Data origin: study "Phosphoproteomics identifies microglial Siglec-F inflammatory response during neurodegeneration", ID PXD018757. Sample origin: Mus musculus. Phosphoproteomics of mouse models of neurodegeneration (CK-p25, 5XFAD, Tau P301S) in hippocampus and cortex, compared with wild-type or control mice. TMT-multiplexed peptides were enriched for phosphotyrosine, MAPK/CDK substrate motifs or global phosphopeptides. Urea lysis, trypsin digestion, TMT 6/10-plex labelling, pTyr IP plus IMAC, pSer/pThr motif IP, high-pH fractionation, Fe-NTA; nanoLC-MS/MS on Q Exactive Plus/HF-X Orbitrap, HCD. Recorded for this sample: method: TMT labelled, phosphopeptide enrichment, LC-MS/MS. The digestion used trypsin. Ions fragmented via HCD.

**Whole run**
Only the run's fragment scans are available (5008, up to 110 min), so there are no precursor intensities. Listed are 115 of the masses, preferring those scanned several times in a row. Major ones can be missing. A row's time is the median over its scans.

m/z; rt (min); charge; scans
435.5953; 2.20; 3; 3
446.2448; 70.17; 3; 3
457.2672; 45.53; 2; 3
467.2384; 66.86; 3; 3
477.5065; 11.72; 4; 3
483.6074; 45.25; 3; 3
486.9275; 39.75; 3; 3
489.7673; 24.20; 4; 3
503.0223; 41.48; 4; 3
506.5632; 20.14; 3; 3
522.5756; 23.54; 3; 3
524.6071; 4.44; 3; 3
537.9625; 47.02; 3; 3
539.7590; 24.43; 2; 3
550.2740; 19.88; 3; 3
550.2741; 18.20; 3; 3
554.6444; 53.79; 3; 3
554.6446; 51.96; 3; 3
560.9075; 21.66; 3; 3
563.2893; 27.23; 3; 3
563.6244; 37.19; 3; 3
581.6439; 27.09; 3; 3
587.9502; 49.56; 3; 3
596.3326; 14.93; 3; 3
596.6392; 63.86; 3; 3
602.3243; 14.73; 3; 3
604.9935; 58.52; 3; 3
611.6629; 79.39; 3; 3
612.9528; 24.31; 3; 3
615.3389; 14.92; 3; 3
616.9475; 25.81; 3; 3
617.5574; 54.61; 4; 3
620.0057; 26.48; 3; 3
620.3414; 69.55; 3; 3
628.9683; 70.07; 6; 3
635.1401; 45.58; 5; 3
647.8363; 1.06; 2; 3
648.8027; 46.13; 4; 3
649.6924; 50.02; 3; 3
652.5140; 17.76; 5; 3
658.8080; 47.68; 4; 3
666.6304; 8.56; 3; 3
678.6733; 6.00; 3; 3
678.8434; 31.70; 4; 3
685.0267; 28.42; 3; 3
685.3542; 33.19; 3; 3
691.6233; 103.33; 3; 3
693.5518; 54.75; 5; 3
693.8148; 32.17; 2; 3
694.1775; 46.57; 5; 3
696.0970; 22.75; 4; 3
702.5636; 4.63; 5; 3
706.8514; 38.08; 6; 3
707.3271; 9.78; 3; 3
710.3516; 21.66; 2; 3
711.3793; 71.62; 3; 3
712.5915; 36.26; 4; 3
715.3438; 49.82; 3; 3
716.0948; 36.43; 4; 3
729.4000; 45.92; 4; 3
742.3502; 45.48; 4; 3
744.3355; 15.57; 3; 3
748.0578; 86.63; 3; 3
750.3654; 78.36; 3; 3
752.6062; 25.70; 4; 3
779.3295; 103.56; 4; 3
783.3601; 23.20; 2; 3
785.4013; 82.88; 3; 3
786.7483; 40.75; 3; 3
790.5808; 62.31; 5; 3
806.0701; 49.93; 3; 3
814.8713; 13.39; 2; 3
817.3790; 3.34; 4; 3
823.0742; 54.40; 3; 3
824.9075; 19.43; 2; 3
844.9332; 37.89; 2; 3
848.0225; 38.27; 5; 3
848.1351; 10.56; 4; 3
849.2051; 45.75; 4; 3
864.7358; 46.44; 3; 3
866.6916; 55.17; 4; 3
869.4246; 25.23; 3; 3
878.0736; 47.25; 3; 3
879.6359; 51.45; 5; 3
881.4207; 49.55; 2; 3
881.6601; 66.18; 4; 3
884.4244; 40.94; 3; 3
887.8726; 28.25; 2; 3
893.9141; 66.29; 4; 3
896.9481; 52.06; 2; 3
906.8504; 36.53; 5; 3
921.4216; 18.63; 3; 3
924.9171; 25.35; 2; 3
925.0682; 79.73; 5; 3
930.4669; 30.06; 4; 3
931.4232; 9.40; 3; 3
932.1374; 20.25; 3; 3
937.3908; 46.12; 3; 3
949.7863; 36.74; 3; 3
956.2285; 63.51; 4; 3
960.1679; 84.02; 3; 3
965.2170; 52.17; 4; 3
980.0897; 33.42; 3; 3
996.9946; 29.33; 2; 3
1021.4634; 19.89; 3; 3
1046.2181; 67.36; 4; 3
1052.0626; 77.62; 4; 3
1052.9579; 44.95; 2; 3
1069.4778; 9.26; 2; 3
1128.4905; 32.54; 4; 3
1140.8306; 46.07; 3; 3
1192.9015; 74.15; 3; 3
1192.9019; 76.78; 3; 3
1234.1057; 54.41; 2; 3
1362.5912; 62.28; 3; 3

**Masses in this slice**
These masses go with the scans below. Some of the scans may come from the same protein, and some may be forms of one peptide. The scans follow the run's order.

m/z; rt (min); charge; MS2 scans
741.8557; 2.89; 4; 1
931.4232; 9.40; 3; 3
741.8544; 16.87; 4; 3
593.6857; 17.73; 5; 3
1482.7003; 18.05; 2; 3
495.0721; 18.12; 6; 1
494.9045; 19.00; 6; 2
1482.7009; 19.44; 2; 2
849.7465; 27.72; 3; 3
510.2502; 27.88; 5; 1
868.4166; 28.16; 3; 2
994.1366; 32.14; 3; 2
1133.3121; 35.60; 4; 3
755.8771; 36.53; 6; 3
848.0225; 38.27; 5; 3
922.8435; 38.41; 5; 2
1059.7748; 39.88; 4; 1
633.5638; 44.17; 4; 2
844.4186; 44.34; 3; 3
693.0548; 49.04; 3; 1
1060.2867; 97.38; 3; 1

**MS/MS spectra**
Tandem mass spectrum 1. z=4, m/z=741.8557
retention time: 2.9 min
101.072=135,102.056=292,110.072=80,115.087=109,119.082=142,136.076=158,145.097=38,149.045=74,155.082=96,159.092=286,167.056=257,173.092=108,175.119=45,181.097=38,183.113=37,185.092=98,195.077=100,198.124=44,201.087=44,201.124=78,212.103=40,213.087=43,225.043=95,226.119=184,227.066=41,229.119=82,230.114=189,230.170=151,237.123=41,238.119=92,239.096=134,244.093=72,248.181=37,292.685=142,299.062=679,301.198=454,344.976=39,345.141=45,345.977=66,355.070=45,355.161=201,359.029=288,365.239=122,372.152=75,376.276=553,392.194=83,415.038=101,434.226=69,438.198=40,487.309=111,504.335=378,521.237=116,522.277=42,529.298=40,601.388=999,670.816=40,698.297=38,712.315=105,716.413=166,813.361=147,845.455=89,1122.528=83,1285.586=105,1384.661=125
Putative IDs:
- [TMT6plex]-TQDQQEYYVTT[Phospho]PGAEVEDPQK[TMT6plex] (confidence 80%)
- [TMT6plex]-TQDQQEYYVT[Phospho]TPGAEVEDPQK[TMT6plex] (confidence 10%)
Assignments, taking the likeliest candidate: [(101.072, "Q immonium"), (102.056, "E immonium"), (136.076, "Y immonium"), (226.119, "int(PGA)"), (230.170, "tag ion"), (292.685, "y3-NH3++"), (301.198, "y3++"), (355.161, "int(PGAE)"), (372.152, "int(QDQ)"), (376.276, "y1"), (487.309, "y2-NH3"), (504.335, "y2"), (601.388, "y3"), (716.413, "y4"), (845.455, "y5"), (1122.528, "b7"), (1285.586, "b8"), (1384.661, "b9")]

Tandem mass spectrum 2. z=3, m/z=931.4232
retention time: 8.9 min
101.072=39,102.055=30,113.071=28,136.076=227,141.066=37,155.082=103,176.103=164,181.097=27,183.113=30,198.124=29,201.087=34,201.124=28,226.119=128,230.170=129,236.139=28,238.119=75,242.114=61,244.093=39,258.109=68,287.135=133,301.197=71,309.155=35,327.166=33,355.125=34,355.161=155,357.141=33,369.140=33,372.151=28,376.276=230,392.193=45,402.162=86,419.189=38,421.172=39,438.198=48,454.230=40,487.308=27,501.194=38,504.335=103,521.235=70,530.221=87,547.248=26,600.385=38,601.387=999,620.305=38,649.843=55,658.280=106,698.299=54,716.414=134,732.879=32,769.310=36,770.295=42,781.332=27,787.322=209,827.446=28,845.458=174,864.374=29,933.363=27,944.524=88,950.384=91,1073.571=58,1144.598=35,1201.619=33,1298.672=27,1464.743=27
Putative IDs: none found

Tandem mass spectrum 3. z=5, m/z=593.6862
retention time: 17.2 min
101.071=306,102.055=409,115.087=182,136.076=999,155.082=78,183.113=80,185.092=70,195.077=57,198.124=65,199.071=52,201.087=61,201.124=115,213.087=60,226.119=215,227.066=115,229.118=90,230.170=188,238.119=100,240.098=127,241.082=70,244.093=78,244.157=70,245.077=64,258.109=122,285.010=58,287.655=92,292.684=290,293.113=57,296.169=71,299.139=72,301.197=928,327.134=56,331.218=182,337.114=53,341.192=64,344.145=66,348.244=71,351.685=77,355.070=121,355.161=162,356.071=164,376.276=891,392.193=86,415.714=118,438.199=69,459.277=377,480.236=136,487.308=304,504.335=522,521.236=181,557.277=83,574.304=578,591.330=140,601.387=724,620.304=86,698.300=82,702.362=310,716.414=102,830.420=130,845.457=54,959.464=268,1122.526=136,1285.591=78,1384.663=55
Putative IDs:
- [TMT6plex]-TQDQQEYYVTT[Phospho]PGAEVEDPQK[TMT6plex] (confidence 80%)
- [TMT6plex]-TQDQQEYYVT[Phospho]TPGAEVEDPQK[TMT6plex] (confidence 15%)
Assignments, taking the likeliest candidate: [(101.071, "Q immonium"), (102.055, "E immonium"), (136.076, "Y immonium"), (155.082, "int(PG)"), (183.113, "int(VT-H2O)"), (185.092, "int(DP-CO)"), (198.124, "int(PQ-CO)"), (201.087, "int(AE)"), (201.124, "int(VT)"), (213.087, "int(DP)"), (226.119, "int(PQ)"), (227.066, "int(ED-H2O)"), (229.118, "int(EV)"), (230.170, "tag ion"), (240.098, "int(QE-H2O)"), (244.093, "int(QD)"), (244.157, "y2-NH3++"), (245.077, "int(ED)"), (258.109, "int(QE)"), (292.684, "y3-NH3++"), (293.113, "int(EY)"), (299.139, "int(YY-CO)"), (301.197, "y3++"), (327.134, "int(YY)"), (331.218, "b1"), (344.145, "int(VED)"), (355.161, "int(PGAE)"), (376.276, "y1"), (459.277, "b2"), (487.308, "y2-NH3"), (504.335, "y2"), (557.277, "b3-NH3"), (574.304, "b3"), (601.387, "y3"), (702.362, "b4"), (716.414, "y4"), (830.420, "b5"), (845.457, "y5"), (959.464, "b6"), (1122.526, "b7"), (1285.591, "b8"), (1384.663, "b9")]

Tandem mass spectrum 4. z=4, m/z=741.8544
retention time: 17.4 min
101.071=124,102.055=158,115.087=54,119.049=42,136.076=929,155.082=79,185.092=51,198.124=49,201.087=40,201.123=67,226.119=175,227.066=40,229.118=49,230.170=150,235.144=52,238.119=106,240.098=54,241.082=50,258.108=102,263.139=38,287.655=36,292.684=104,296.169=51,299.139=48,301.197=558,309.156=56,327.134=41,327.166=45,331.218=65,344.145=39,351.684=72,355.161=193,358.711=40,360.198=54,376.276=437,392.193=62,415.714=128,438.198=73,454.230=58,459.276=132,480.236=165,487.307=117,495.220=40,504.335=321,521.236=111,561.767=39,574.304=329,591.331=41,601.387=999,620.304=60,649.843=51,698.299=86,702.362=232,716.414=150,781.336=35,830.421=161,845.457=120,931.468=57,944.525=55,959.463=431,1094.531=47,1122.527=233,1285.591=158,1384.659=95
Putative IDs:
- [TMT6plex]-TQDQQEYYVTT[Phospho]PGAEVEDPQK[TMT6plex] (confidence 85%)
- [TMT6plex]-TQDQQEYYVT[Phospho]TPGAEVEDPQK[TMT6plex] (confidence 15%)
Assignments, taking the likeliest candidate: [(101.071, "Q immonium"), (102.055, "E immonium"), (136.076, "Y immonium"), (155.082, "int(PG)"), (198.124, "int(PQ-CO)"), (201.087, "int(AE)"), (201.123, "int(VT)"), (226.119, "int(PQ)"), (229.118, "int(EV)"), (230.170, "tag ion"), (235.144, "int(YV-CO)"), (240.098, "int(QE-H2O)"), (258.108, "int(QE)"), (263.139, "int(YV)"), (292.684, "y3-NH3++"), (299.139, "int(YY-CO)"), (301.197, "y3++"), (327.134, "int(YY)"), (331.218, "b1"), (344.145, "int(VED)"), (355.161, "int(PGAE)"), (358.711, "y4++"), (376.276, "y1"), (454.230, "int(PGAEV)"), (459.276, "b2"), (487.307, "y2-NH3"), (504.335, "y2"), (574.304, "b3"), (601.387, "y3"), (649.843, "y10++"), (702.362, "b4"), (716.414, "y4"), (830.421, "b5"), (845.457, "y5"), (931.468, "a6"), (944.525, "y6"), (959.463, "b6"), (1094.531, "a7"), (1122.527, "b7"), (1285.591, "b8"), (1384.659, "b9")]

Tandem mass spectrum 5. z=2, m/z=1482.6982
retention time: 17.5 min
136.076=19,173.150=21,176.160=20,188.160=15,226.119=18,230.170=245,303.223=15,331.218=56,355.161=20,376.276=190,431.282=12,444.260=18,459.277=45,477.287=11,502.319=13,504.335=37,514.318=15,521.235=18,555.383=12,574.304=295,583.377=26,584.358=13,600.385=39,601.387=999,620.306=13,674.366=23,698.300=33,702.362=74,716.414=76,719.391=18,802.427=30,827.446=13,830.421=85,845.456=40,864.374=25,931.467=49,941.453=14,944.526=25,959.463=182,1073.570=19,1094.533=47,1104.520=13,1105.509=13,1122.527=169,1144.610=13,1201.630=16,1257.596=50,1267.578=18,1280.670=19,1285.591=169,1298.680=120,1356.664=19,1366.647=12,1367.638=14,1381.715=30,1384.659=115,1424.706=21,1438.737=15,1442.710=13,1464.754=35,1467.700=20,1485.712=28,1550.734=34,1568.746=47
The same neutral mass as scan 4, in a different charge state and at about the same time. Shared peaks include that scan's b8, b9, y1, y2, y3, y4, y5 and y6.
Putative IDs:
- [TMT6plex]-TQDQQEYYVTT[Phospho]PGAEVEDPQK[TMT6plex] (confidence 98%)
Assignments: [(136.076, "Y immonium"), (226.119, "int(PQ)"), (230.170, "tag ion"), (303.223, "a1"), (331.218, "b1"), (355.161, "int(PGAE)"), (376.276, "y1"), (431.282, "a2"), (459.277, "b2"), (504.335, "y2"), (574.304, "b3"), (583.377, "y3-H2O"), (584.358, "y3-NH3"), (601.387, "y3"), (674.366, "a4"), (702.362, "b4"), (716.414, "y4"), (802.427, "a5"), (827.446, "y5-H2O"), (830.421, "b5"), (845.456, "y5"), (931.467, "a6"), (941.453, "b6-H2O"), (944.526, "y6"), (959.463, "b6"), (1073.570, "y7"), (1094.533, "a7"), (1104.520, "b7-H2O"), (1105.509, "b7-NH3"), (1122.527, "b7"), (1144.610, "y8"), (1201.630, "y9"), (1257.596, "a8"), (1267.578, "b8-H2O"), (1280.670, "y10-H2O"), (1285.591, "b8"), (1298.680, "y10"), (1356.664, "a9"), (1366.647, "b9-H2O"), (1367.638, "b9-NH3"), (1381.715, "y11-H3PO4"), (1384.659, "b9"), (1467.700, "b10-H2O"), (1485.712, "b10"), (1568.746, "b11-H3PO4")]

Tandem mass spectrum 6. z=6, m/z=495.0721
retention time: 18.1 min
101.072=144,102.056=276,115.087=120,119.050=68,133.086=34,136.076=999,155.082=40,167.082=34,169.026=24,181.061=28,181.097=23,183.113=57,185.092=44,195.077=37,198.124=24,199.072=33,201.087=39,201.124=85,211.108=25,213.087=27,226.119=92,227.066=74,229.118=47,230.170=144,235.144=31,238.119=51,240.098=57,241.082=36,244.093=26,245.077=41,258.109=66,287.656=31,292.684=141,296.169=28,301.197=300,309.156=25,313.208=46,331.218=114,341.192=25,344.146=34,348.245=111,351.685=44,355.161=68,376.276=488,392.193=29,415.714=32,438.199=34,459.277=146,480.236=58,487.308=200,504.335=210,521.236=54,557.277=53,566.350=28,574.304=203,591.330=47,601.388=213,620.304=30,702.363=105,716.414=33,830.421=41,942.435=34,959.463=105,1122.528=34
Putative IDs:
- [TMT6plex]-TQDQQEYYVTT[Phospho]PGAEVEDPQK[TMT6plex] isolated at M+1 (confidence 65%)
- [TMT6plex]-TQDQQEYYVT[Phospho]TPGAEVEDPQK[TMT6plex] isolated at M+1 (confidence 15%)
- [TMT6plex]-TQDQQEYY[Phospho]VTTPGAEVEDPQK[TMT6plex] isolated at M+1 (confidence 15%)
Assignments, taking the likeliest candidate: [(101.072, "Q immonium"), (102.056, "E immonium"), (136.076, "Y immonium"), (155.082, "int(PG)"), (183.113, "int(VT-H2O)"), (185.092, "int(DP-CO)"), (198.124, "int(PQ-CO)"), (201.087, "int(AE)"), (201.124, "int(VT)"), (211.108, "int(EV-H2O)"), (213.087, "int(DP)"), (226.119, "int(PQ)"), (227.066, "int(ED-H2O)"), (229.118, "int(EV)"), (230.170, "tag ion"), (240.098, "int(QE-H2O)"), (244.093, "int(QD)"), (245.077, "int(ED)"), (258.109, "int(QE)"), (292.684, "y3-NH3++"), (301.197, "y3++"), (331.218, "b1"), (344.146, "int(VED)"), (355.161, "int(PGAE)"), (376.276, "y1"), (459.277, "b2"), (487.308, "y2-NH3"), (504.335, "y2"), (557.277, "b3-NH3"), (574.304, "b3"), (601.388, "y3"), (702.363, "b4"), (716.414, "y4"), (830.421, "b5"), (942.435, "b6-NH3"), (959.463, "b6"), (1122.528, "b7")]

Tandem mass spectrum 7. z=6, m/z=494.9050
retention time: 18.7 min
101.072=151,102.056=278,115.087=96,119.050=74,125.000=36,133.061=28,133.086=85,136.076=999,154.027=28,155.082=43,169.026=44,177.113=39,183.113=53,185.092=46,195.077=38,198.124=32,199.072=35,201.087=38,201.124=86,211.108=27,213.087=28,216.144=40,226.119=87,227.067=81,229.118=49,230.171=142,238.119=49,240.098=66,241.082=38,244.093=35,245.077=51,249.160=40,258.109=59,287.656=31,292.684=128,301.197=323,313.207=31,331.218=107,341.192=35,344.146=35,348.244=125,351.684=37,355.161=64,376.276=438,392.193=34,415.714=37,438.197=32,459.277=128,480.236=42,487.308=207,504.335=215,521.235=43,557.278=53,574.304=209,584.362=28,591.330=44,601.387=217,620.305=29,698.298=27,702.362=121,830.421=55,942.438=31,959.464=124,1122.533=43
The same neutral mass as scan 4, in a different charge state. Recurring here: scan 4's b4, b5, b6, b7, y1, y2, y3 and y3++.
Putative IDs:
- [TMT6plex]-TQDQQEYYVTT[Phospho]PGAEVEDPQK[TMT6plex] (confidence 70%)
- [TMT6plex]-TQDQQEYYVT[Phospho]TPGAEVEDPQK[TMT6plex] (confidence 15%)
- [TMT6plex]-TQDQQEYY[Phospho]VTTPGAEVEDPQK[TMT6plex] (confidence 15%)
Assignments, taking the likeliest candidate: [(101.072, "Q immonium"), (102.056, "E immonium"), (136.076, "Y immonium"), (155.082, "int(PG)"), (183.113, "int(VT-H2O)"), (185.092, "int(DP-CO)"), (198.124, "int(PQ-CO)"), (201.087, "int(AE)"), (201.124, "int(VT)"), (211.108, "int(EV-H2O)"), (213.087, "int(DP)"), (226.119, "int(PQ)"), (227.067, "int(ED-H2O)"), (229.118, "int(EV)"), (230.171, "tag ion"), (240.098, "int(QE-H2O)"), (244.093, "int(QD)"), (245.077, "int(ED)"), (258.109, "int(QE)"), (292.684, "y3-NH3++"), (301.197, "y3++"), (331.218, "b1"), (344.146, "int(VED)"), (355.161, "int(PGAE)"), (376.276, "y1"), (459.277, "b2"), (487.308, "y2-NH3"), (504.335, "y2"), (557.278, "b3-NH3"), (574.304, "b3"), (584.362, "y3-NH3"), (601.387, "y3"), (702.362, "b4"), (830.421, "b5"), (942.438, "b6-NH3"), (959.464, "b6"), (1122.533, "b7")]

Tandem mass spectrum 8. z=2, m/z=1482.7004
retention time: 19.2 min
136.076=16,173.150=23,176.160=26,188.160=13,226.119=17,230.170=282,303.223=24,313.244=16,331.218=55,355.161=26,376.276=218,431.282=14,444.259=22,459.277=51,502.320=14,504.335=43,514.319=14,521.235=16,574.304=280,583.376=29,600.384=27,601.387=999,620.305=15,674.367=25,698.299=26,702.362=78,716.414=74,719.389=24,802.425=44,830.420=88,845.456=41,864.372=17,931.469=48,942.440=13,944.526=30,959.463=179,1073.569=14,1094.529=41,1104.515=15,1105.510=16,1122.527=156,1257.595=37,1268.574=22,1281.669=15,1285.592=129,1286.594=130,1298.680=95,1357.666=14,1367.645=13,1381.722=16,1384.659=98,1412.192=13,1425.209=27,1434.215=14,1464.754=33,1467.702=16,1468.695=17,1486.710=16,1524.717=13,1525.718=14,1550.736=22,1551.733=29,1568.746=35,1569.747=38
The same neutral mass as scan 4, in a different charge state, but 2 min later. The peaks in common include that scan's b8, b9, y1, y2, y3, y4, y5 and y6.
Putative IDs:
- [TMT6plex]-TQDQQEYYVTT[Phospho]PGAEVEDPQK[TMT6plex] (confidence 85%)
- [TMT6plex]-TQDQQEYYVT[Phospho]TPGAEVEDPQK[TMT6plex] (confidence 15%)
Assignments, taking the likeliest candidate: [(136.076, "Y immonium"), (226.119, "int(PQ)"), (230.170, "tag ion"), (303.223, "a1"), (331.218, "b1"), (355.161, "int(PGAE)"), (376.276, "y1"), (431.282, "a2"), (459.277, "b2"), (504.335, "y2"), (574.304, "b3"), (583.376, "y3-H2O"), (601.387, "y3"), (674.367, "a4"), (702.362, "b4"), (716.414, "y4"), (802.425, "a5"), (830.420, "b5"), (845.456, "y5"), (931.469, "a6"), (942.440, "b6-NH3"), (944.526, "y6"), (959.463, "b6"), (1073.569, "y7"), (1094.529, "a7"), (1104.515, "b7-H2O"), (1105.510, "b7-NH3"), (1122.527, "b7"), (1257.595, "a8"), (1268.574, "b8-NH3"), (1285.592, "b8"), (1286.594, "b8 iso1"), (1298.680, "y10"), (1381.722, "y11-H3PO4"), (1384.659, "b9"), (1467.702, "b10-H2O"), (1468.695, "b10-H2O iso1"), (1568.746, "b11-H3PO4"), (1569.747, "b11-H3PO4 iso1")]

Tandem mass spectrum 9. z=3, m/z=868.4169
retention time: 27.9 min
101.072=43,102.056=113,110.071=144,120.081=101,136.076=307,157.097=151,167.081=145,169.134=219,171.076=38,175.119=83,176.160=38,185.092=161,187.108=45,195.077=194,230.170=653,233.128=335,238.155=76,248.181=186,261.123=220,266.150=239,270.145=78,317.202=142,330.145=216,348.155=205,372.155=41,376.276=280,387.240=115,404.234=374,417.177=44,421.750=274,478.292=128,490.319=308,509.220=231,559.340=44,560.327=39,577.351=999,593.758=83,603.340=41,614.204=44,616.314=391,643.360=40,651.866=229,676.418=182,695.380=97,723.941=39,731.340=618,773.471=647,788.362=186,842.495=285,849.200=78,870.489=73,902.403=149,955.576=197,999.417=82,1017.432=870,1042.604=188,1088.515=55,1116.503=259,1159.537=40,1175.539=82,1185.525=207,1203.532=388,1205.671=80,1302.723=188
Putative IDs:
- [TMT6plex]-SSPDDGNDVSPYSLS[Phospho]PVSNK[TMT6plex] (confidence 99%)
Assignments: [(136.076, "Y immonium"), (157.097, "int(SP-CO)"), (167.081, "int(SP-H2O)"), (185.092, "int(SP)"), (187.108, "int(VS)"), (230.170, "tag ion"), (233.128, "int(PY-CO)"), (261.123, "int(PY)"), (317.202, "b1"), (330.145, "int(SPY-H2O)"), (348.155, "int(SPY)"), (376.276, "y1"), (387.240, "y5++"), (404.234, "b2"), (421.750, "y6-H3PO4++"), (478.292, "y7-H3PO4++"), (490.319, "y2"), (559.340, "y3-H2O"), (560.327, "y3-NH3"), (577.351, "y3"), (603.340, "y9-H3PO4++"), (614.204, "int(PDDGND)"), (616.314, "b4"), (651.866, "y10-H3PO4++"), (676.418, "y4"), (695.380, "y11-H3PO4++"), (731.340, "b5"), (773.471, "y5"), (788.362, "b6"), (842.495, "y6-H3PO4"), (902.403, "b7"), (955.576, "y7-H3PO4"), (999.417, "b8-H2O"), (1017.432, "b8"), (1042.604, "y8-H3PO4"), (1116.503, "b9"), (1175.539, "a10"), (1185.525, "b10-H2O"), (1203.532, "b10"), (1205.671, "y9-H3PO4"), (1302.723, "y10-H3PO4")]

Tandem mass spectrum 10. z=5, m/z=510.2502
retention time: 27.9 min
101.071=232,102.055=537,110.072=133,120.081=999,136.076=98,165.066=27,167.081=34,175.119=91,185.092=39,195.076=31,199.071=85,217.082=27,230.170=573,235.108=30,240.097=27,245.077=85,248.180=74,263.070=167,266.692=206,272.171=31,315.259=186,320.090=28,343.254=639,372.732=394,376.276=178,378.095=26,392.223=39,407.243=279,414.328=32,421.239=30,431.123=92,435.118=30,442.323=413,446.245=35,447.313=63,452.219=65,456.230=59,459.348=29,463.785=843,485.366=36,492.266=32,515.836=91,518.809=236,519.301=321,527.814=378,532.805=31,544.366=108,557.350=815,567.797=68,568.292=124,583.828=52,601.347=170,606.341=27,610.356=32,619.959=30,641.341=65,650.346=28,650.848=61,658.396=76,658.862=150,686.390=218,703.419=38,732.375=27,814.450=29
Putative IDs:
- [TMT6plex]-IVDEQGDM[Oxidation]DFQIS[Phospho]PDRK[TMT6plex] (confidence 99%)
Assignments: [(101.071, "Q immonium"), (102.055, "E immonium"), (120.081, "F immonium"), (217.082, "int(DE-CO)"), (230.170, "tag ion"), (245.077, "int(DE)"), (263.070, "int(DM[Oxidation])"), (266.692, "y2++"), (315.259, "a1"), (320.090, "int(GDM[Oxidation])"), (343.254, "b1"), (372.732, "y4++"), (376.276, "y1"), (378.095, "int(DM[Oxidation]D)"), (407.243, "y5-H3PO4++"), (414.328, "a2"), (435.118, "int(GDM[Oxidation]D)"), (442.323, "b2"), (456.230, "y5++"), (463.785, "y6-H3PO4++"), (527.814, "y7-H3PO4++"), (557.350, "b3"), (567.797, "y7-H2O++"), (568.292, "y7-NH3++"), (601.347, "y8-H3PO4++"), (658.396, "a4"), (658.862, "y9-H3PO4++"), (686.390, "b4"), (732.375, "y10-H3PO4++"), (814.450, "b5")]

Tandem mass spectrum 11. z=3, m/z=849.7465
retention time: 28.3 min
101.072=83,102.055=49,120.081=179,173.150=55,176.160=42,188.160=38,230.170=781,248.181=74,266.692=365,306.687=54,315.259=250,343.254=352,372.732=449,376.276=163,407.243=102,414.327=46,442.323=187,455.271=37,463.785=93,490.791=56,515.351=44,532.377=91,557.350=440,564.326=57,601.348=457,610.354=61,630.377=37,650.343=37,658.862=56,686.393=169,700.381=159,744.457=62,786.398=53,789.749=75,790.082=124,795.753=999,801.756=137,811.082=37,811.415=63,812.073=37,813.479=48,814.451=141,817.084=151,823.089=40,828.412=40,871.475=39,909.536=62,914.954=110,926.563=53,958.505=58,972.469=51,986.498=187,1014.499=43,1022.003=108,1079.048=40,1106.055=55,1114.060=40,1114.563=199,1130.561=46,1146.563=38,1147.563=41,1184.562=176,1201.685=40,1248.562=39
The same neutral mass as scan 10, in a different charge state and at about the same time. The peaks in common include scan 10's b1, b2, b3, b4, b5, y1, y2++ and y4++.
Putative IDs:
- [TMT6plex]-IVDEQGDM[Oxidation]DFQIS[Phospho]PDRK[TMT6plex] (confidence 99%)
Assignments: [(101.072, "Q immonium"), (102.055, "E immonium"), (120.081, "F immonium"), (230.170, "tag ion"), (266.692, "y2++"), (315.259, "a1"), (343.254, "b1"), (372.732, "y4++"), (376.276, "y1"), (407.243, "y5-H3PO4++"), (414.327, "a2"), (442.323, "b2"), (463.785, "y6-H3PO4++"), (515.351, "y2-NH3"), (532.377, "y2"), (557.350, "b3"), (601.348, "y8-H3PO4++"), (630.377, "y3-NH3"), (650.343, "y8++"), (658.862, "y9-H3PO4++"), (686.393, "b4"), (744.457, "y4"), (813.479, "y5-H3PO4"), (814.451, "b5"), (817.084, "parent-H3PO4+++"), (828.412, "parent-CH4SO+++"), (871.475, "b6"), (926.563, "y6-H3PO4"), (958.505, "a7"), (986.498, "b7"), (1184.562, "b9-CH4SO"), (1201.685, "y8-H3PO4"), (1248.562, "b9")]

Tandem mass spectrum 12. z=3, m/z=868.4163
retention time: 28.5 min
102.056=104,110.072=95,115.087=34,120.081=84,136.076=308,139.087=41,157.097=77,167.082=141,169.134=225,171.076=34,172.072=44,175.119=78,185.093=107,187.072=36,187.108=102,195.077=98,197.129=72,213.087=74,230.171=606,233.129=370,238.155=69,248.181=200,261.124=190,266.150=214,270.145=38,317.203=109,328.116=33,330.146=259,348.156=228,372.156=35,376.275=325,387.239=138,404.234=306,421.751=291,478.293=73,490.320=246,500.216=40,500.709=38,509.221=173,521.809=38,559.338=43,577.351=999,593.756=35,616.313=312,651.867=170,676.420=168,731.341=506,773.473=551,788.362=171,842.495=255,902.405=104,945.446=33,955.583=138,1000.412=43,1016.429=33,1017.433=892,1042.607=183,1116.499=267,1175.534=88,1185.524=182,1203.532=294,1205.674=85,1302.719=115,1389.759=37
The same precursor as scan 9. Shared peaks include that scan's b9, b10, y1, y2, y3, y4, y5 and y5++.
Putative IDs:
- [TMT6plex]-SSPDDGNDVSPYSLS[Phospho]PVSNK[TMT6plex] (confidence 99%)
Assignments: [(136.076, "Y immonium"), (157.097, "int(SP-CO)"), (167.082, "int(SP-H2O)"), (169.134, "int(PV-CO)"), (172.072, "int(GN)"), (185.093, "int(SP)"), (187.108, "int(VS)"), (197.129, "int(PV)"), (213.087, "int(PD)"), (230.171, "tag ion"), (233.129, "int(PY-CO)"), (261.124, "int(PY)"), (317.203, "b1"), (328.116, "int(PDD)"), (330.146, "int(SPY-H2O)"), (348.156, "int(SPY)"), (376.275, "y1"), (387.239, "y5++"), (404.234, "b2"), (421.751, "y6-H3PO4++"), (478.293, "y7-H3PO4++"), (490.320, "y2"), (521.809, "y8-H3PO4++"), (559.338, "y3-H2O"), (577.351, "y3"), (616.313, "b4"), (651.867, "y10-H3PO4++"), (676.420, "y4"), (731.341, "b5"), (773.473, "y5"), (788.362, "b6"), (842.495, "y6-H3PO4"), (902.405, "b7"), (955.583, "y7-H3PO4"), (1000.412, "b8-NH3"), (1017.433, "b8"), (1042.607, "y8-H3PO4"), (1116.499, "b9"), (1175.534, "a10"), (1185.524, "b10-H2O"), (1203.532, "b10"), (1205.674, "y9-H3PO4"), (1302.719, "y10-H3PO4"), (1389.759, "y11-H3PO4")]

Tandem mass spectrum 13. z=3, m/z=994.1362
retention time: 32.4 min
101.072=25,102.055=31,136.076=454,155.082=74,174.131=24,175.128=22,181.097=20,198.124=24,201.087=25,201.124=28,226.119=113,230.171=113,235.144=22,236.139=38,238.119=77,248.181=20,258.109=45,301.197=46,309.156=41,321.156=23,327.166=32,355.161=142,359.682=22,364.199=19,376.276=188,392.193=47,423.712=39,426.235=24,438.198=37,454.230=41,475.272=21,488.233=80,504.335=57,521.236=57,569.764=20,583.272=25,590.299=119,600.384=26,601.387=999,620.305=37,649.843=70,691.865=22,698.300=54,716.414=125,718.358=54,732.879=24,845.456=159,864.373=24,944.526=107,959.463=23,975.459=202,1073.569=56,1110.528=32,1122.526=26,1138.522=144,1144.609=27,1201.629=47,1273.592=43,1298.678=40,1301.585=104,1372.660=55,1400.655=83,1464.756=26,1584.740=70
Putative IDs: none found

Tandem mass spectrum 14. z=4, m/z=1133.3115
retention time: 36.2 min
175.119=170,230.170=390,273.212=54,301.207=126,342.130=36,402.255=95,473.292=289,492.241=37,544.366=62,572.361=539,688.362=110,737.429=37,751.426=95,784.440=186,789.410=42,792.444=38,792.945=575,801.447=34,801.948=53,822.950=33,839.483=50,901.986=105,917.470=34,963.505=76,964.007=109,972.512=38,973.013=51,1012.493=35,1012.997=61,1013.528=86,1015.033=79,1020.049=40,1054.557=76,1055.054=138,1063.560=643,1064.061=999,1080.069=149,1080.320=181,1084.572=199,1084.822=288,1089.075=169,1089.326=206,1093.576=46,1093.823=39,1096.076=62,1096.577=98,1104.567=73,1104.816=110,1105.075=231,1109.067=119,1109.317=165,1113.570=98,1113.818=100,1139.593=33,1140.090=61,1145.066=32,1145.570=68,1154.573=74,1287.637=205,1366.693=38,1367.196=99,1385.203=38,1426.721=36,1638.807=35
Putative IDs:
- [TMT6plex]-ATAVPDSLC[Carbamidomethyl]K[TMT6plex]T[Phospho]PEDIST[Phospho]PPEGTK[TMT6plex]PC[Carbamidomethyl]LQTPVTSER (confidence 85%)
- [TMT6plex]-ATAVPDS[Phospho]LC[Carbamidomethyl]K[TMT6plex]TPEDIST[Phospho]PPEGTK[TMT6plex]PC[Carbamidomethyl]LQTPVTSER (confidence 5%)
- [TMT6plex]-ATAVPDSLC[Carbamidomethyl]K[TMT6plex]T[Phospho]PEDIS[Phospho]TPPEGTK[TMT6plex]PC[Carbamidomethyl]LQTPVTSER (confidence 5%)
Assignments, taking the likeliest candidate: [(175.119, "y1"), (230.170, "tag ion"), (273.212, "a1"), (301.207, "b1"), (342.130, "int(PED)"), (402.255, "b2"), (473.292, "b3"), (492.241, "y4"), (544.366, "a4"), (572.361, "b4"), (688.362, "y6"), (751.426, "b10++"), (784.440, "b6"), (789.410, "y7"), (792.945, "b11-H3PO4++"), (822.950, "y12++"), (839.483, "int(PPEGTK[TMT6plex])"), (901.986, "y14++"), (917.470, "y8"), (963.505, "b14-H3PO4++"), (964.007, "b14-H3PO4++ iso1"), (1012.493, "b14++"), (1012.997, "b14++ iso1"), (1013.528, "y9-NH3"), (1015.033, "y16++"), (1020.049, "b15-H3PO4++"), (1054.557, "y17-H2O++"), (1055.054, "y17-NH3++"), (1063.560, "y17++"), (1064.061, "y17++ iso1"), (1105.075, "y18-H3PO4++"), (1145.066, "y18-H2O++"), (1145.570, "y18-H2O++ iso1"), (1287.637, "y11")]

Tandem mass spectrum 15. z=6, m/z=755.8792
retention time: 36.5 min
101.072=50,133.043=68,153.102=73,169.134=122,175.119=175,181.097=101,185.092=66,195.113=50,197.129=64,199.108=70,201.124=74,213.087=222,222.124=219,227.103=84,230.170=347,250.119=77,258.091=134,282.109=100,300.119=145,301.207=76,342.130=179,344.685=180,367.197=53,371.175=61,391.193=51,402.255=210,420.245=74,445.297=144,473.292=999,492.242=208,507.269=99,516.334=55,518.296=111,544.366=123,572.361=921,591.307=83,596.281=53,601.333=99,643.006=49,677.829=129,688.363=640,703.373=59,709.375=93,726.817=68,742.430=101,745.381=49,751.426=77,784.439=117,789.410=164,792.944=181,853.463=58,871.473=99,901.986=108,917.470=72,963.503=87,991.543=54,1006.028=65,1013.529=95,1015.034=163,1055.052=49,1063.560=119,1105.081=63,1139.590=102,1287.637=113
The same neutral mass as scan 14, at another charge and at about the same time. Recurring here: that scan's y4, y6, y7, y8, y11, y14++, y16++ and y17++.
Putative IDs:
- [TMT6plex]-ATAVPDSLC[Carbamidomethyl]K[TMT6plex]T[Phospho]PEDIST[Phospho]PPEGTK[TMT6plex]PC[Carbamidomethyl]LQTPVTSER (confidence 90%)
- [TMT6plex]-ATAVPDSLC[Carbamidomethyl]K[TMT6plex]T[Phospho]PEDIS[Phospho]TPPEGTK[TMT6plex]PC[Carbamidomethyl]LQTPVTSER (confidence 5%)
Assignments, taking the likeliest candidate: [(101.072, "Q immonium"), (133.043, "C(cam) immonium"), (169.134, "int(VP-CO)"), (175.119, "y1"), (181.097, "int(TP-H2O)"), (185.092, "int(PD-CO)"), (195.113, "int(PP)"), (197.129, "int(VP)"), (199.108, "int(TP)"), (201.124, "int(SL)"), (213.087, "int(PD)"), (227.103, "int(PE)"), (230.170, "tag ion"), (258.091, "int(PC[Carbamidomethyl])"), (282.109, "int(PDS-H2O)"), (300.119, "int(PDS)"), (301.207, "b1"), (342.130, "int(PED)"), (344.685, "y6++"), (371.175, "int(PC[Carbamidomethyl]L)"), (391.193, "y3"), (402.255, "b2"), (445.297, "a3"), (473.292, "b3"), (492.242, "y4"), (507.269, "y9-NH3++"), (516.334, "int(GTK[TMT6plex])"), (518.296, "int(C[Carbamidomethyl]K[TMT6plex])"), (544.366, "a4"), (572.361, "b4"), (591.307, "y5"), (688.363, "y6"), (709.375, "y17+++"), (742.430, "int(PEGTK[TMT6plex])"), (751.426, "b10++"), (784.439, "b6"), (789.410, "y7"), (792.944, "b11-H3PO4++"), (853.463, "b7-H2O"), (871.473, "b7"), (901.986, "y14++"), (917.470, "y8"), (963.503, "b14-H3PO4++"), (1006.028, "y16-H2O++"), (1013.529, "y9-NH3"), (1015.034, "y16++"), (1055.052, "y17-NH3++"), (1063.560, "y17++"), (1105.081, "y18-H3PO4++"), (1287.637, "y11")]

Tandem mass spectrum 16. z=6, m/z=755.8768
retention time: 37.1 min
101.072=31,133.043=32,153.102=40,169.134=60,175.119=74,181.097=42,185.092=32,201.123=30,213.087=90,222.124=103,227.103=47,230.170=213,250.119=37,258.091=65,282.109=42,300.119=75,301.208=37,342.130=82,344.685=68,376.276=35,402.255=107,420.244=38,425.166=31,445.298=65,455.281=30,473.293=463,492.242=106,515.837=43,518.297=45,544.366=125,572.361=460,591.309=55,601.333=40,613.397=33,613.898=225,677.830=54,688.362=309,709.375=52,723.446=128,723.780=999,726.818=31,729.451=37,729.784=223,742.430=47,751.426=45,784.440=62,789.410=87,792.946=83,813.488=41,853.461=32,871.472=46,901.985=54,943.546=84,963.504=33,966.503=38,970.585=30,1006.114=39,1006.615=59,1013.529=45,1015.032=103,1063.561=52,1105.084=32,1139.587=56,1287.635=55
Same neutral mass as scan 14, at another charge. Shared peaks include scan 14's y1, y4, y6, y7, y11, y14++, y16++ and y17++.
Putative IDs:
- [TMT6plex]-ATAVPDSLC[Carbamidomethyl]K[TMT6plex]T[Phospho]PEDIST[Phospho]PPEGTK[TMT6plex]PC[Carbamidomethyl]LQTPVTSER (confidence 90%)
- [TMT6plex]-ATAVPDSLC[Carbamidomethyl]K[TMT6plex]T[Phospho]PEDIS[Phospho]TPPEGTK[TMT6plex]PC[Carbamidomethyl]LQTPVTSER (confidence 10%)
Assignments, taking the likeliest candidate: [(101.072, "Q immonium"), (133.043, "C(cam) immonium"), (175.119, "y1"), (185.092, "int(PD-CO)"), (201.123, "int(SL)"), (213.087, "int(PD)"), (227.103, "int(PE)"), (230.170, "tag ion"), (258.091, "int(PC[Carbamidomethyl])"), (282.109, "int(PDS-H2O)"), (300.119, "int(PDS)"), (301.208, "b1"), (342.130, "int(PED)"), (344.685, "y6++"), (402.255, "b2"), (445.298, "a3"), (455.281, "b3-H2O"), (473.293, "b3"), (492.242, "y4"), (518.297, "int(C[Carbamidomethyl]K[TMT6plex])"), (544.366, "a4"), (572.361, "b4"), (591.309, "y5"), (688.362, "y6"), (709.375, "y17+++"), (742.430, "int(PEGTK[TMT6plex])"), (751.426, "b10++"), (784.440, "b6"), (789.410, "y7"), (792.946, "b11-H3PO4++"), (853.461, "b7-H2O"), (871.472, "b7"), (901.985, "y14++"), (963.504, "b14-H3PO4++"), (966.503, "y15++"), (1013.529, "y9-NH3"), (1015.032, "y16++"), (1063.561, "y17++"), (1105.084, "y18-H3PO4++"), (1287.635, "y11")]

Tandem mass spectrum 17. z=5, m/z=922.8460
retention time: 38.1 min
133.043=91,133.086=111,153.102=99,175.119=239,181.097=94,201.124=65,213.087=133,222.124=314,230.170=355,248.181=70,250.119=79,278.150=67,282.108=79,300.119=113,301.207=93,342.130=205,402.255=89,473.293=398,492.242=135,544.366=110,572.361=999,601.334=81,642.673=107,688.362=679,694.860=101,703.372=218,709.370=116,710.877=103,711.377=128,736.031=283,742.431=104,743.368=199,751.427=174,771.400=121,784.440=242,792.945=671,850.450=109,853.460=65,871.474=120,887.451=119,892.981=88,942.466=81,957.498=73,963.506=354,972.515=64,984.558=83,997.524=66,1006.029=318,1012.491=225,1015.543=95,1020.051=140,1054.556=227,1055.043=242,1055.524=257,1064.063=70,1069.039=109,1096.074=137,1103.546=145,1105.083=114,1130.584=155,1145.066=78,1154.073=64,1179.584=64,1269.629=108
Against scan 15, the neutral mass is about 79.96 Da heavier. Recurring here: that scan's b3, b4, b6, b7, b10++, y1, y4 and y6. Moved by the same mass, divided by the ion's charge: that scan's y17++ to 1103.546, y17+++ to 736.031.
Putative IDs:
- [TMT6plex]-ATAVPDSLC[Carbamidomethyl]K[TMT6plex]T[Phospho]PEDIST[Phospho]PPEGTK[TMT6plex]PC[Carbamidomethyl]LQT[Phospho]PVTSER (confidence 90%)
- [TMT6plex]-ATAVPDSLC[Carbamidomethyl]K[TMT6plex]T[Phospho]PEDIS[Phospho]TPPEGTK[TMT6plex]PC[Carbamidomethyl]LQT[Phospho]PVTSER (confidence 10%)
Assignments, taking the likeliest candidate: [(133.043, "C(cam) immonium"), (175.119, "y1"), (201.124, "int(SL)"), (213.087, "int(PD)"), (230.170, "tag ion"), (282.108, "int(PDS-H2O)"), (300.119, "int(PDS)"), (301.207, "b1"), (342.130, "int(PED)"), (402.255, "b2"), (473.293, "b3"), (492.242, "y4"), (544.366, "a4"), (572.361, "b4"), (688.362, "y6"), (736.031, "y17+++"), (742.431, "int(PEGTK[TMT6plex])"), (751.427, "b10++"), (771.400, "y7-H3PO4"), (784.440, "b6"), (792.945, "b11-H3PO4++"), (853.460, "b7-H2O"), (871.474, "b7"), (892.981, "y14-H3PO4++"), (957.498, "y15-H3PO4++"), (963.506, "b14-H3PO4++"), (984.558, "b8"), (1006.029, "y16-H3PO4++"), (1012.491, "b14++"), (1020.051, "b15-H3PO4++"), (1054.556, "y17-H3PO4++"), (1069.039, "b15++"), (1103.546, "y17++"), (1145.066, "y18-H3PO4++"), (1154.073, "b17-H3PO4++"), (1269.629, "y11-H3PO4")]

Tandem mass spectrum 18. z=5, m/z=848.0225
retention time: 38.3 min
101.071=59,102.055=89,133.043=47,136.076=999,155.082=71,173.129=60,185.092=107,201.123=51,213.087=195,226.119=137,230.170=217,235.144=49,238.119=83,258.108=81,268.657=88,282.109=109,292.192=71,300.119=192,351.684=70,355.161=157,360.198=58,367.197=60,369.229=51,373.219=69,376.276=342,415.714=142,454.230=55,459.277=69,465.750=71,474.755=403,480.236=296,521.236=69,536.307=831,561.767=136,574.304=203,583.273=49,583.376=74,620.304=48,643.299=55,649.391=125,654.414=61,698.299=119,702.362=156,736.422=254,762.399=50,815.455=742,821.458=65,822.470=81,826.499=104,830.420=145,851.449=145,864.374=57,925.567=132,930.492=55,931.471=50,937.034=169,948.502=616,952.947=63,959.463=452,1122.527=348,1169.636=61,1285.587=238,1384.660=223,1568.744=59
Relative to scan 4, the neutral mass is about 1271.69 Da heavier. The peaks in common include that scan's b3, b4, b5, b6, b7, b8, b9 and y1. Moved by the same mass, divided by the ion's charge: scan 4's y3++ to 937.034 (y13++ here).
Putative IDs:
- [TMT6plex]-TQDQQEYYVTT[Phospho]PGAEVEDPQK[TMT6plex]ATAVPDSLC[Carbamidomethyl]K[TMT6plex] (confidence 85%)
- [TMT6plex]-TQDQQEYYVT[Phospho]TPGAEVEDPQK[TMT6plex]ATAVPDSLC[Carbamidomethyl]K[TMT6plex] (confidence 15%)
Assignments, taking the likeliest candidate: [(101.071, "Q immonium"), (102.055, "E immonium"), (133.043, "C(cam) immonium"), (136.076, "Y immonium"), (155.082, "int(PG)"), (173.129, "int(VT-CO)"), (185.092, "int(DP-CO)"), (201.123, "int(VT)"), (213.087, "int(DP)"), (226.119, "int(PQ)"), (230.170, "tag ion"), (258.108, "int(QE)"), (268.657, "y2++"), (282.109, "int(PDS-H2O)"), (300.119, "int(PDS)"), (355.161, "int(PGAE)"), (360.198, "y4-NH3++"), (376.276, "y1"), (454.230, "int(PGAEV)"), (459.277, "b2"), (465.750, "y6-H2O++"), (474.755, "y6++"), (536.307, "y2"), (574.304, "b3"), (583.273, "int(PGAEVE)"), (583.376, "int(PQK[TMT6plex])"), (649.391, "y3"), (654.414, "int(PQK[TMT6plex]A)"), (702.362, "b4"), (736.422, "y4"), (826.499, "int(PQK[TMT6plex]ATA)"), (830.420, "b5"), (851.449, "y5"), (930.492, "y6-H2O"), (931.471, "y6-NH3"), (937.034, "y13++"), (948.502, "y6"), (959.463, "b6"), (1122.527, "b7"), (1285.587, "b8"), (1384.660, "b9"), (1568.744, "b11-H3PO4")]

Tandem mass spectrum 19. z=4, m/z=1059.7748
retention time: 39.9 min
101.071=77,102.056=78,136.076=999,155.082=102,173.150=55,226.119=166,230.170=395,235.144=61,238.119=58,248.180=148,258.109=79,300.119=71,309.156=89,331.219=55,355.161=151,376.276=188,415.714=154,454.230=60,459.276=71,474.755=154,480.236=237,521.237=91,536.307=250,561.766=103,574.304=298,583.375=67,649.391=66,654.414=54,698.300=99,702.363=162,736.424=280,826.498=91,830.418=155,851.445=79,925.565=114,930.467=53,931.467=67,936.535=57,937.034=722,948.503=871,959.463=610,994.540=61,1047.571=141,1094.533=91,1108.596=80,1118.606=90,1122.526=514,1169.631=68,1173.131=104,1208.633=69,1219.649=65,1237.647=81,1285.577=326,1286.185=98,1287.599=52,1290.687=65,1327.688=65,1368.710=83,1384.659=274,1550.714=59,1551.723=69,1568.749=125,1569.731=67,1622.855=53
The same neutral mass as scan 18, at another charge, but 2 min later. Shared peaks include that scan's y1, y2, y3, y4, y5, y6, y6++ and y13++.
Putative IDs:
- [TMT6plex]-TQDQQEYYVTT[Phospho]PGAEVEDPQK[TMT6plex]ATAVPDSLC[Carbamidomethyl]K[TMT6plex] (confidence 80%)
- [TMT6plex]-TQDQQEYYVT[Phospho]TPGAEVEDPQK[TMT6plex]ATAVPDSLC[Carbamidomethyl]K[TMT6plex] (confidence 20%)
Assignments, taking the likeliest candidate: [(101.071, "Q immonium"), (102.056, "E immonium"), (136.076, "Y immonium"), (155.082, "int(PG)"), (226.119, "int(PQ)"), (230.170, "tag ion"), (258.109, "int(QE)"), (300.119, "int(PDS)"), (331.219, "b1"), (355.161, "int(PGAE)"), (376.276, "y1"), (454.230, "int(PGAEV)"), (459.276, "b2"), (474.755, "y6++"), (536.307, "y2"), (574.304, "b3"), (583.375, "int(PQK[TMT6plex])"), (649.391, "y3"), (654.414, "int(PQK[TMT6plex]A)"), (702.363, "b4"), (736.424, "y4"), (826.498, "int(PQK[TMT6plex]ATA)"), (830.418, "b5"), (851.445, "y5"), (931.467, "y6-NH3"), (937.034, "y13++"), (948.503, "y6"), (959.463, "b6"), (994.540, "y14++"), (1047.571, "y7"), (1094.533, "a7"), (1108.596, "y16++"), (1118.606, "y8"), (1122.526, "b7"), (1173.131, "y17++"), (1208.633, "y18++"), (1219.649, "y9"), (1285.577, "b8"), (1290.687, "y10"), (1384.659, "b9"), (1568.749, "b11-H3PO4")]

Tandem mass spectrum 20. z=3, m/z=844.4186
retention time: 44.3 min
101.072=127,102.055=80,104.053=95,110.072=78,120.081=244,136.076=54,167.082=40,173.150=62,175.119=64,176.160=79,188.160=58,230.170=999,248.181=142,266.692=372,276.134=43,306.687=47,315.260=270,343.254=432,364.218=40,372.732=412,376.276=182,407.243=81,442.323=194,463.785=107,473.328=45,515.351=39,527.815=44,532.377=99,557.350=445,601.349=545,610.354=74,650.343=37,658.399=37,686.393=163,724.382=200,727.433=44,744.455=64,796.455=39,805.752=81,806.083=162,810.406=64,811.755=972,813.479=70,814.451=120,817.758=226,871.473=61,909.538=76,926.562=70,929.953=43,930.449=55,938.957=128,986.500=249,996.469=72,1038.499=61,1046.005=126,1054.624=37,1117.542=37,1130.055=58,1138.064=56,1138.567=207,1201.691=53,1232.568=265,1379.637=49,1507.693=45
Compared with scan 10, the neutral mass is about 15.98 Da lighter. Recurring here: that scan's b1, b2, b3, b4, b5, y1, y2++ and y4++.
Putative IDs:
- [TMT6plex]-IVDEQGDMDFQIS[Phospho]PDRK[TMT6plex] (confidence 99%)
Assignments: [(101.072, "Q immonium"), (102.055, "E immonium"), (104.053, "M immonium"), (120.081, "F immonium"), (230.170, "tag ion"), (266.692, "y2++"), (276.134, "int(FQ)"), (315.260, "a1"), (343.254, "b1"), (364.218, "y4-NH3++"), (372.732, "y4++"), (376.276, "y1"), (407.243, "y5-H3PO4++"), (442.323, "b2"), (463.785, "y6-H3PO4++"), (515.351, "y2-NH3"), (527.815, "y7-H3PO4++"), (532.377, "y2"), (557.350, "b3"), (601.349, "y8-H3PO4++"), (650.343, "y8++"), (658.399, "a4"), (686.393, "b4"), (724.382, "y10-H3PO4++"), (727.433, "y4-NH3"), (744.455, "y4"), (810.406, "y12-H3PO4++"), (811.755, "parent-H3PO4+++"), (813.479, "y5-H3PO4"), (814.451, "b5"), (871.473, "b6"), (926.562, "y6-H3PO4"), (938.957, "y14-H3PO4++"), (986.500, "b7"), (996.469, "y15-H3PO4++"), (1046.005, "y16-H3PO4++"), (1054.624, "y7-H3PO4"), (1117.542, "b8"), (1201.691, "y8-H3PO4"), (1232.568, "b9"), (1379.637, "b10"), (1507.693, "b11")]

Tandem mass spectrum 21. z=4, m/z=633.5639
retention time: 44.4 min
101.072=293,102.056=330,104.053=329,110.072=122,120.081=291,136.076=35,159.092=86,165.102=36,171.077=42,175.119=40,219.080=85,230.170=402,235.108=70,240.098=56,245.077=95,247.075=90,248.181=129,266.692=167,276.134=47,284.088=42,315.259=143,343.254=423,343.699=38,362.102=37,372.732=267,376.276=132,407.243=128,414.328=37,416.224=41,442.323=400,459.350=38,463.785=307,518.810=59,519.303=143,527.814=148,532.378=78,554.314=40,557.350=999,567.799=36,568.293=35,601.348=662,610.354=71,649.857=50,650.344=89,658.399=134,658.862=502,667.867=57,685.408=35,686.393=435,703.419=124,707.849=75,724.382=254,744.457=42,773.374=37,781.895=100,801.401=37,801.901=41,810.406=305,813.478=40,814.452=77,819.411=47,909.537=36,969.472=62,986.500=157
Same neutral mass as scan 20, in a different charge state and at about the same time. Recurring here: scan 20's b5, b7, y1, y2, y2++, y4, y4++ and y8++.
Putative IDs:
- [TMT6plex]-IVDEQGDMDFQIS[Phospho]PDRK[TMT6plex] (confidence 99%)
Assignments: [(101.072, "Q immonium"), (102.056, "E immonium"), (104.053, "M immonium"), (120.081, "F immonium"), (219.080, "int(DM-CO)"), (230.170, "tag ion"), (245.077, "int(DE)"), (247.075, "int(DM)"), (266.692, "y2++"), (276.134, "int(FQ)"), (315.259, "a1"), (343.254, "b1"), (362.102, "int(DMD)"), (372.732, "y4++"), (376.276, "y1"), (407.243, "y5-H3PO4++"), (414.328, "a2"), (442.323, "b2"), (463.785, "y6-H3PO4++"), (527.814, "y7-H3PO4++"), (532.378, "y2"), (557.350, "b3"), (567.799, "y7-H2O++"), (568.293, "y7-NH3++"), (601.348, "y8-H3PO4++"), (650.344, "y8++"), (658.399, "a4"), (658.862, "y9-H3PO4++"), (686.393, "b4"), (707.849, "y9++"), (724.382, "y10-H3PO4++"), (744.457, "y4"), (773.374, "y10++"), (781.895, "y11-H3PO4++"), (810.406, "y12-H3PO4++"), (813.478, "y5-H3PO4"), (814.452, "b5"), (969.472, "b7-NH3"), (986.500, "b7")]

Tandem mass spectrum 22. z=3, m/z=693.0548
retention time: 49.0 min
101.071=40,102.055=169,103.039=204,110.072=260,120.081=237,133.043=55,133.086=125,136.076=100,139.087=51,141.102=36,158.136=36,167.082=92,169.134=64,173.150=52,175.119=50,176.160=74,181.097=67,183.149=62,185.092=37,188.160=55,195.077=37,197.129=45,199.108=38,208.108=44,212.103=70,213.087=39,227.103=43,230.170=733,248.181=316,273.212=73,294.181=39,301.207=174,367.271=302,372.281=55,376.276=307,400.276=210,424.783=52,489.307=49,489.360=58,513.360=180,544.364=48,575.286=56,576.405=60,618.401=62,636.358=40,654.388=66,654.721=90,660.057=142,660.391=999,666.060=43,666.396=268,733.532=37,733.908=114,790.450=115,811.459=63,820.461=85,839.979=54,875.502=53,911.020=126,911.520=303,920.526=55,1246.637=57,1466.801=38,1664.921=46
Putative IDs:
- [TMT6plex]-AVLFC[Carbamidomethyl]LS[Phospho]EDK[TMT6plex]K[TMT6plex] (confidence 99%)
Assignments: [(102.055, "E immonium"), (120.081, "F immonium"), (133.043, "C(cam) immonium"), (230.170, "tag ion"), (273.212, "a1"), (301.207, "b1"), (367.271, "y2++"), (372.281, "a2"), (376.276, "y1"), (400.276, "b2"), (424.783, "y3++"), (489.307, "y4++"), (513.360, "b3"), (660.391, "parent-H3PO4+++"), (733.532, "y2"), (733.908, "y8-H3PO4++"), (790.450, "y9-H3PO4++"), (820.461, "b5"), (839.979, "y10-H3PO4++"), (1246.637, "b9-H3PO4"), (1466.801, "y8-H3PO4")]

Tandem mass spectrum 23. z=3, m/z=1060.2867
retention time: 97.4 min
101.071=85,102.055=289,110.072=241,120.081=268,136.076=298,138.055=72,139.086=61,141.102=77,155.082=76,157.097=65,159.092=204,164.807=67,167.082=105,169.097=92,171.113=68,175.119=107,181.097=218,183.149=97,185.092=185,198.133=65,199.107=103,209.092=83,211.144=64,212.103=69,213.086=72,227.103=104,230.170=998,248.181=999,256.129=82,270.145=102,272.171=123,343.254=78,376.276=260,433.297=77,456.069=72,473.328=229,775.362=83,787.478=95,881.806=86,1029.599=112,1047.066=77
Putative IDs: none found

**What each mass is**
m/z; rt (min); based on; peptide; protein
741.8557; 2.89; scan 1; [TMT6plex]-TQDQQEYYVTT[Phospho]PGAEVEDPQK[TMT6plex] (site uncertain); Ank2
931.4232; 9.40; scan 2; unassigned; -
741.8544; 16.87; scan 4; [TMT6plex]-TQDQQEYYVTT[Phospho]PGAEVEDPQK[TMT6plex] (site uncertain); Ank2
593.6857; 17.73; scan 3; [TMT6plex]-TQDQQEYYVTT[Phospho]PGAEVEDPQK[TMT6plex] (site uncertain); Ank2
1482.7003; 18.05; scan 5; [TMT6plex]-TQDQQEYYVTT[Phospho]PGAEVEDPQK[TMT6plex]; Ank2
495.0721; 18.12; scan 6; [TMT6plex]-TQDQQEYYVTT[Phospho]PGAEVEDPQK[TMT6plex] isolated at M+1 (site uncertain); Ank2
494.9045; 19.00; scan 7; [TMT6plex]-TQDQQEYYVTT[Phospho]PGAEVEDPQK[TMT6plex] (site uncertain); Ank2
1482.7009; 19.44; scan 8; [TMT6plex]-TQDQQEYYVTT[Phospho]PGAEVEDPQK[TMT6plex] (site uncertain); Ank2
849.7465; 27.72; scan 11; [TMT6plex]-IVDEQGDM[Oxidation]DFQIS[Phospho]PDRK[TMT6plex]; Ank2
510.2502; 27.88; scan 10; [TMT6plex]-IVDEQGDM[Oxidation]DFQIS[Phospho]PDRK[TMT6plex]; Ank2
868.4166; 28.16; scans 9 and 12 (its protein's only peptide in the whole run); [TMT6plex]-SSPDDGNDVSPYSLS[Phospho]PVSNK[TMT6plex]; Fzr1 (rests on one peptide)
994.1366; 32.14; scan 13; unassigned; -
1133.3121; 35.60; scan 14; [TMT6plex]-ATAVPDSLC[Carbamidomethyl]K[TMT6plex]T[Phospho]PEDIST[Phospho]PPEGTK[TMT6plex]PC[Carbamidomethyl]LQTPVTSER (site uncertain); Ank2
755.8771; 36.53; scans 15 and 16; [TMT6plex]-ATAVPDSLC[Carbamidomethyl]K[TMT6plex]T[Phospho]PEDIST[Phospho]PPEGTK[TMT6plex]PC[Carbamidomethyl]LQTPVTSER (site uncertain); Ank2
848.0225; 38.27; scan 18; [TMT6plex]-TQDQQEYYVTT[Phospho]PGAEVEDPQK[TMT6plex]ATAVPDSLC[Carbamidomethyl]K[TMT6plex] (site uncertain); Ank2
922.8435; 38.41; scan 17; [TMT6plex]-ATAVPDSLC[Carbamidomethyl]K[TMT6plex]T[Phospho]PEDIST[Phospho]PPEGTK[TMT6plex]PC[Carbamidomethyl]LQT[Phospho]PVTSER (site uncertain); Ank2
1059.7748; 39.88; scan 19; [TMT6plex]-TQDQQEYYVTT[Phospho]PGAEVEDPQK[TMT6plex]ATAVPDSLC[Carbamidomethyl]K[TMT6plex] (site uncertain); Ank2
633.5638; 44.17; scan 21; [TMT6plex]-IVDEQGDMDFQIS[Phospho]PDRK[TMT6plex]; Ank2
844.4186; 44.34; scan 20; [TMT6plex]-IVDEQGDMDFQIS[Phospho]PDRK[TMT6plex]; Ank2
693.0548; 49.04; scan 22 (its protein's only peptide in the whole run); [TMT6plex]-AVLFC[Carbamidomethyl]LS[Phospho]EDK[TMT6plex]K[TMT6plex]; Cfl1 (rests on one peptide)
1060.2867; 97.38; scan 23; unassigned; -

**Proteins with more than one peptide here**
- Scans 1, 3, 4, 5, 6, 7, 8, 10, 11, 14, 15, 16, 17, 18, 19, 20 and 21: 4 peptides of Ankyrin-2 (Ank2, Q8C8R3). These scans cover residues 2078-2094 and 3708-3762 of its 3898 residues.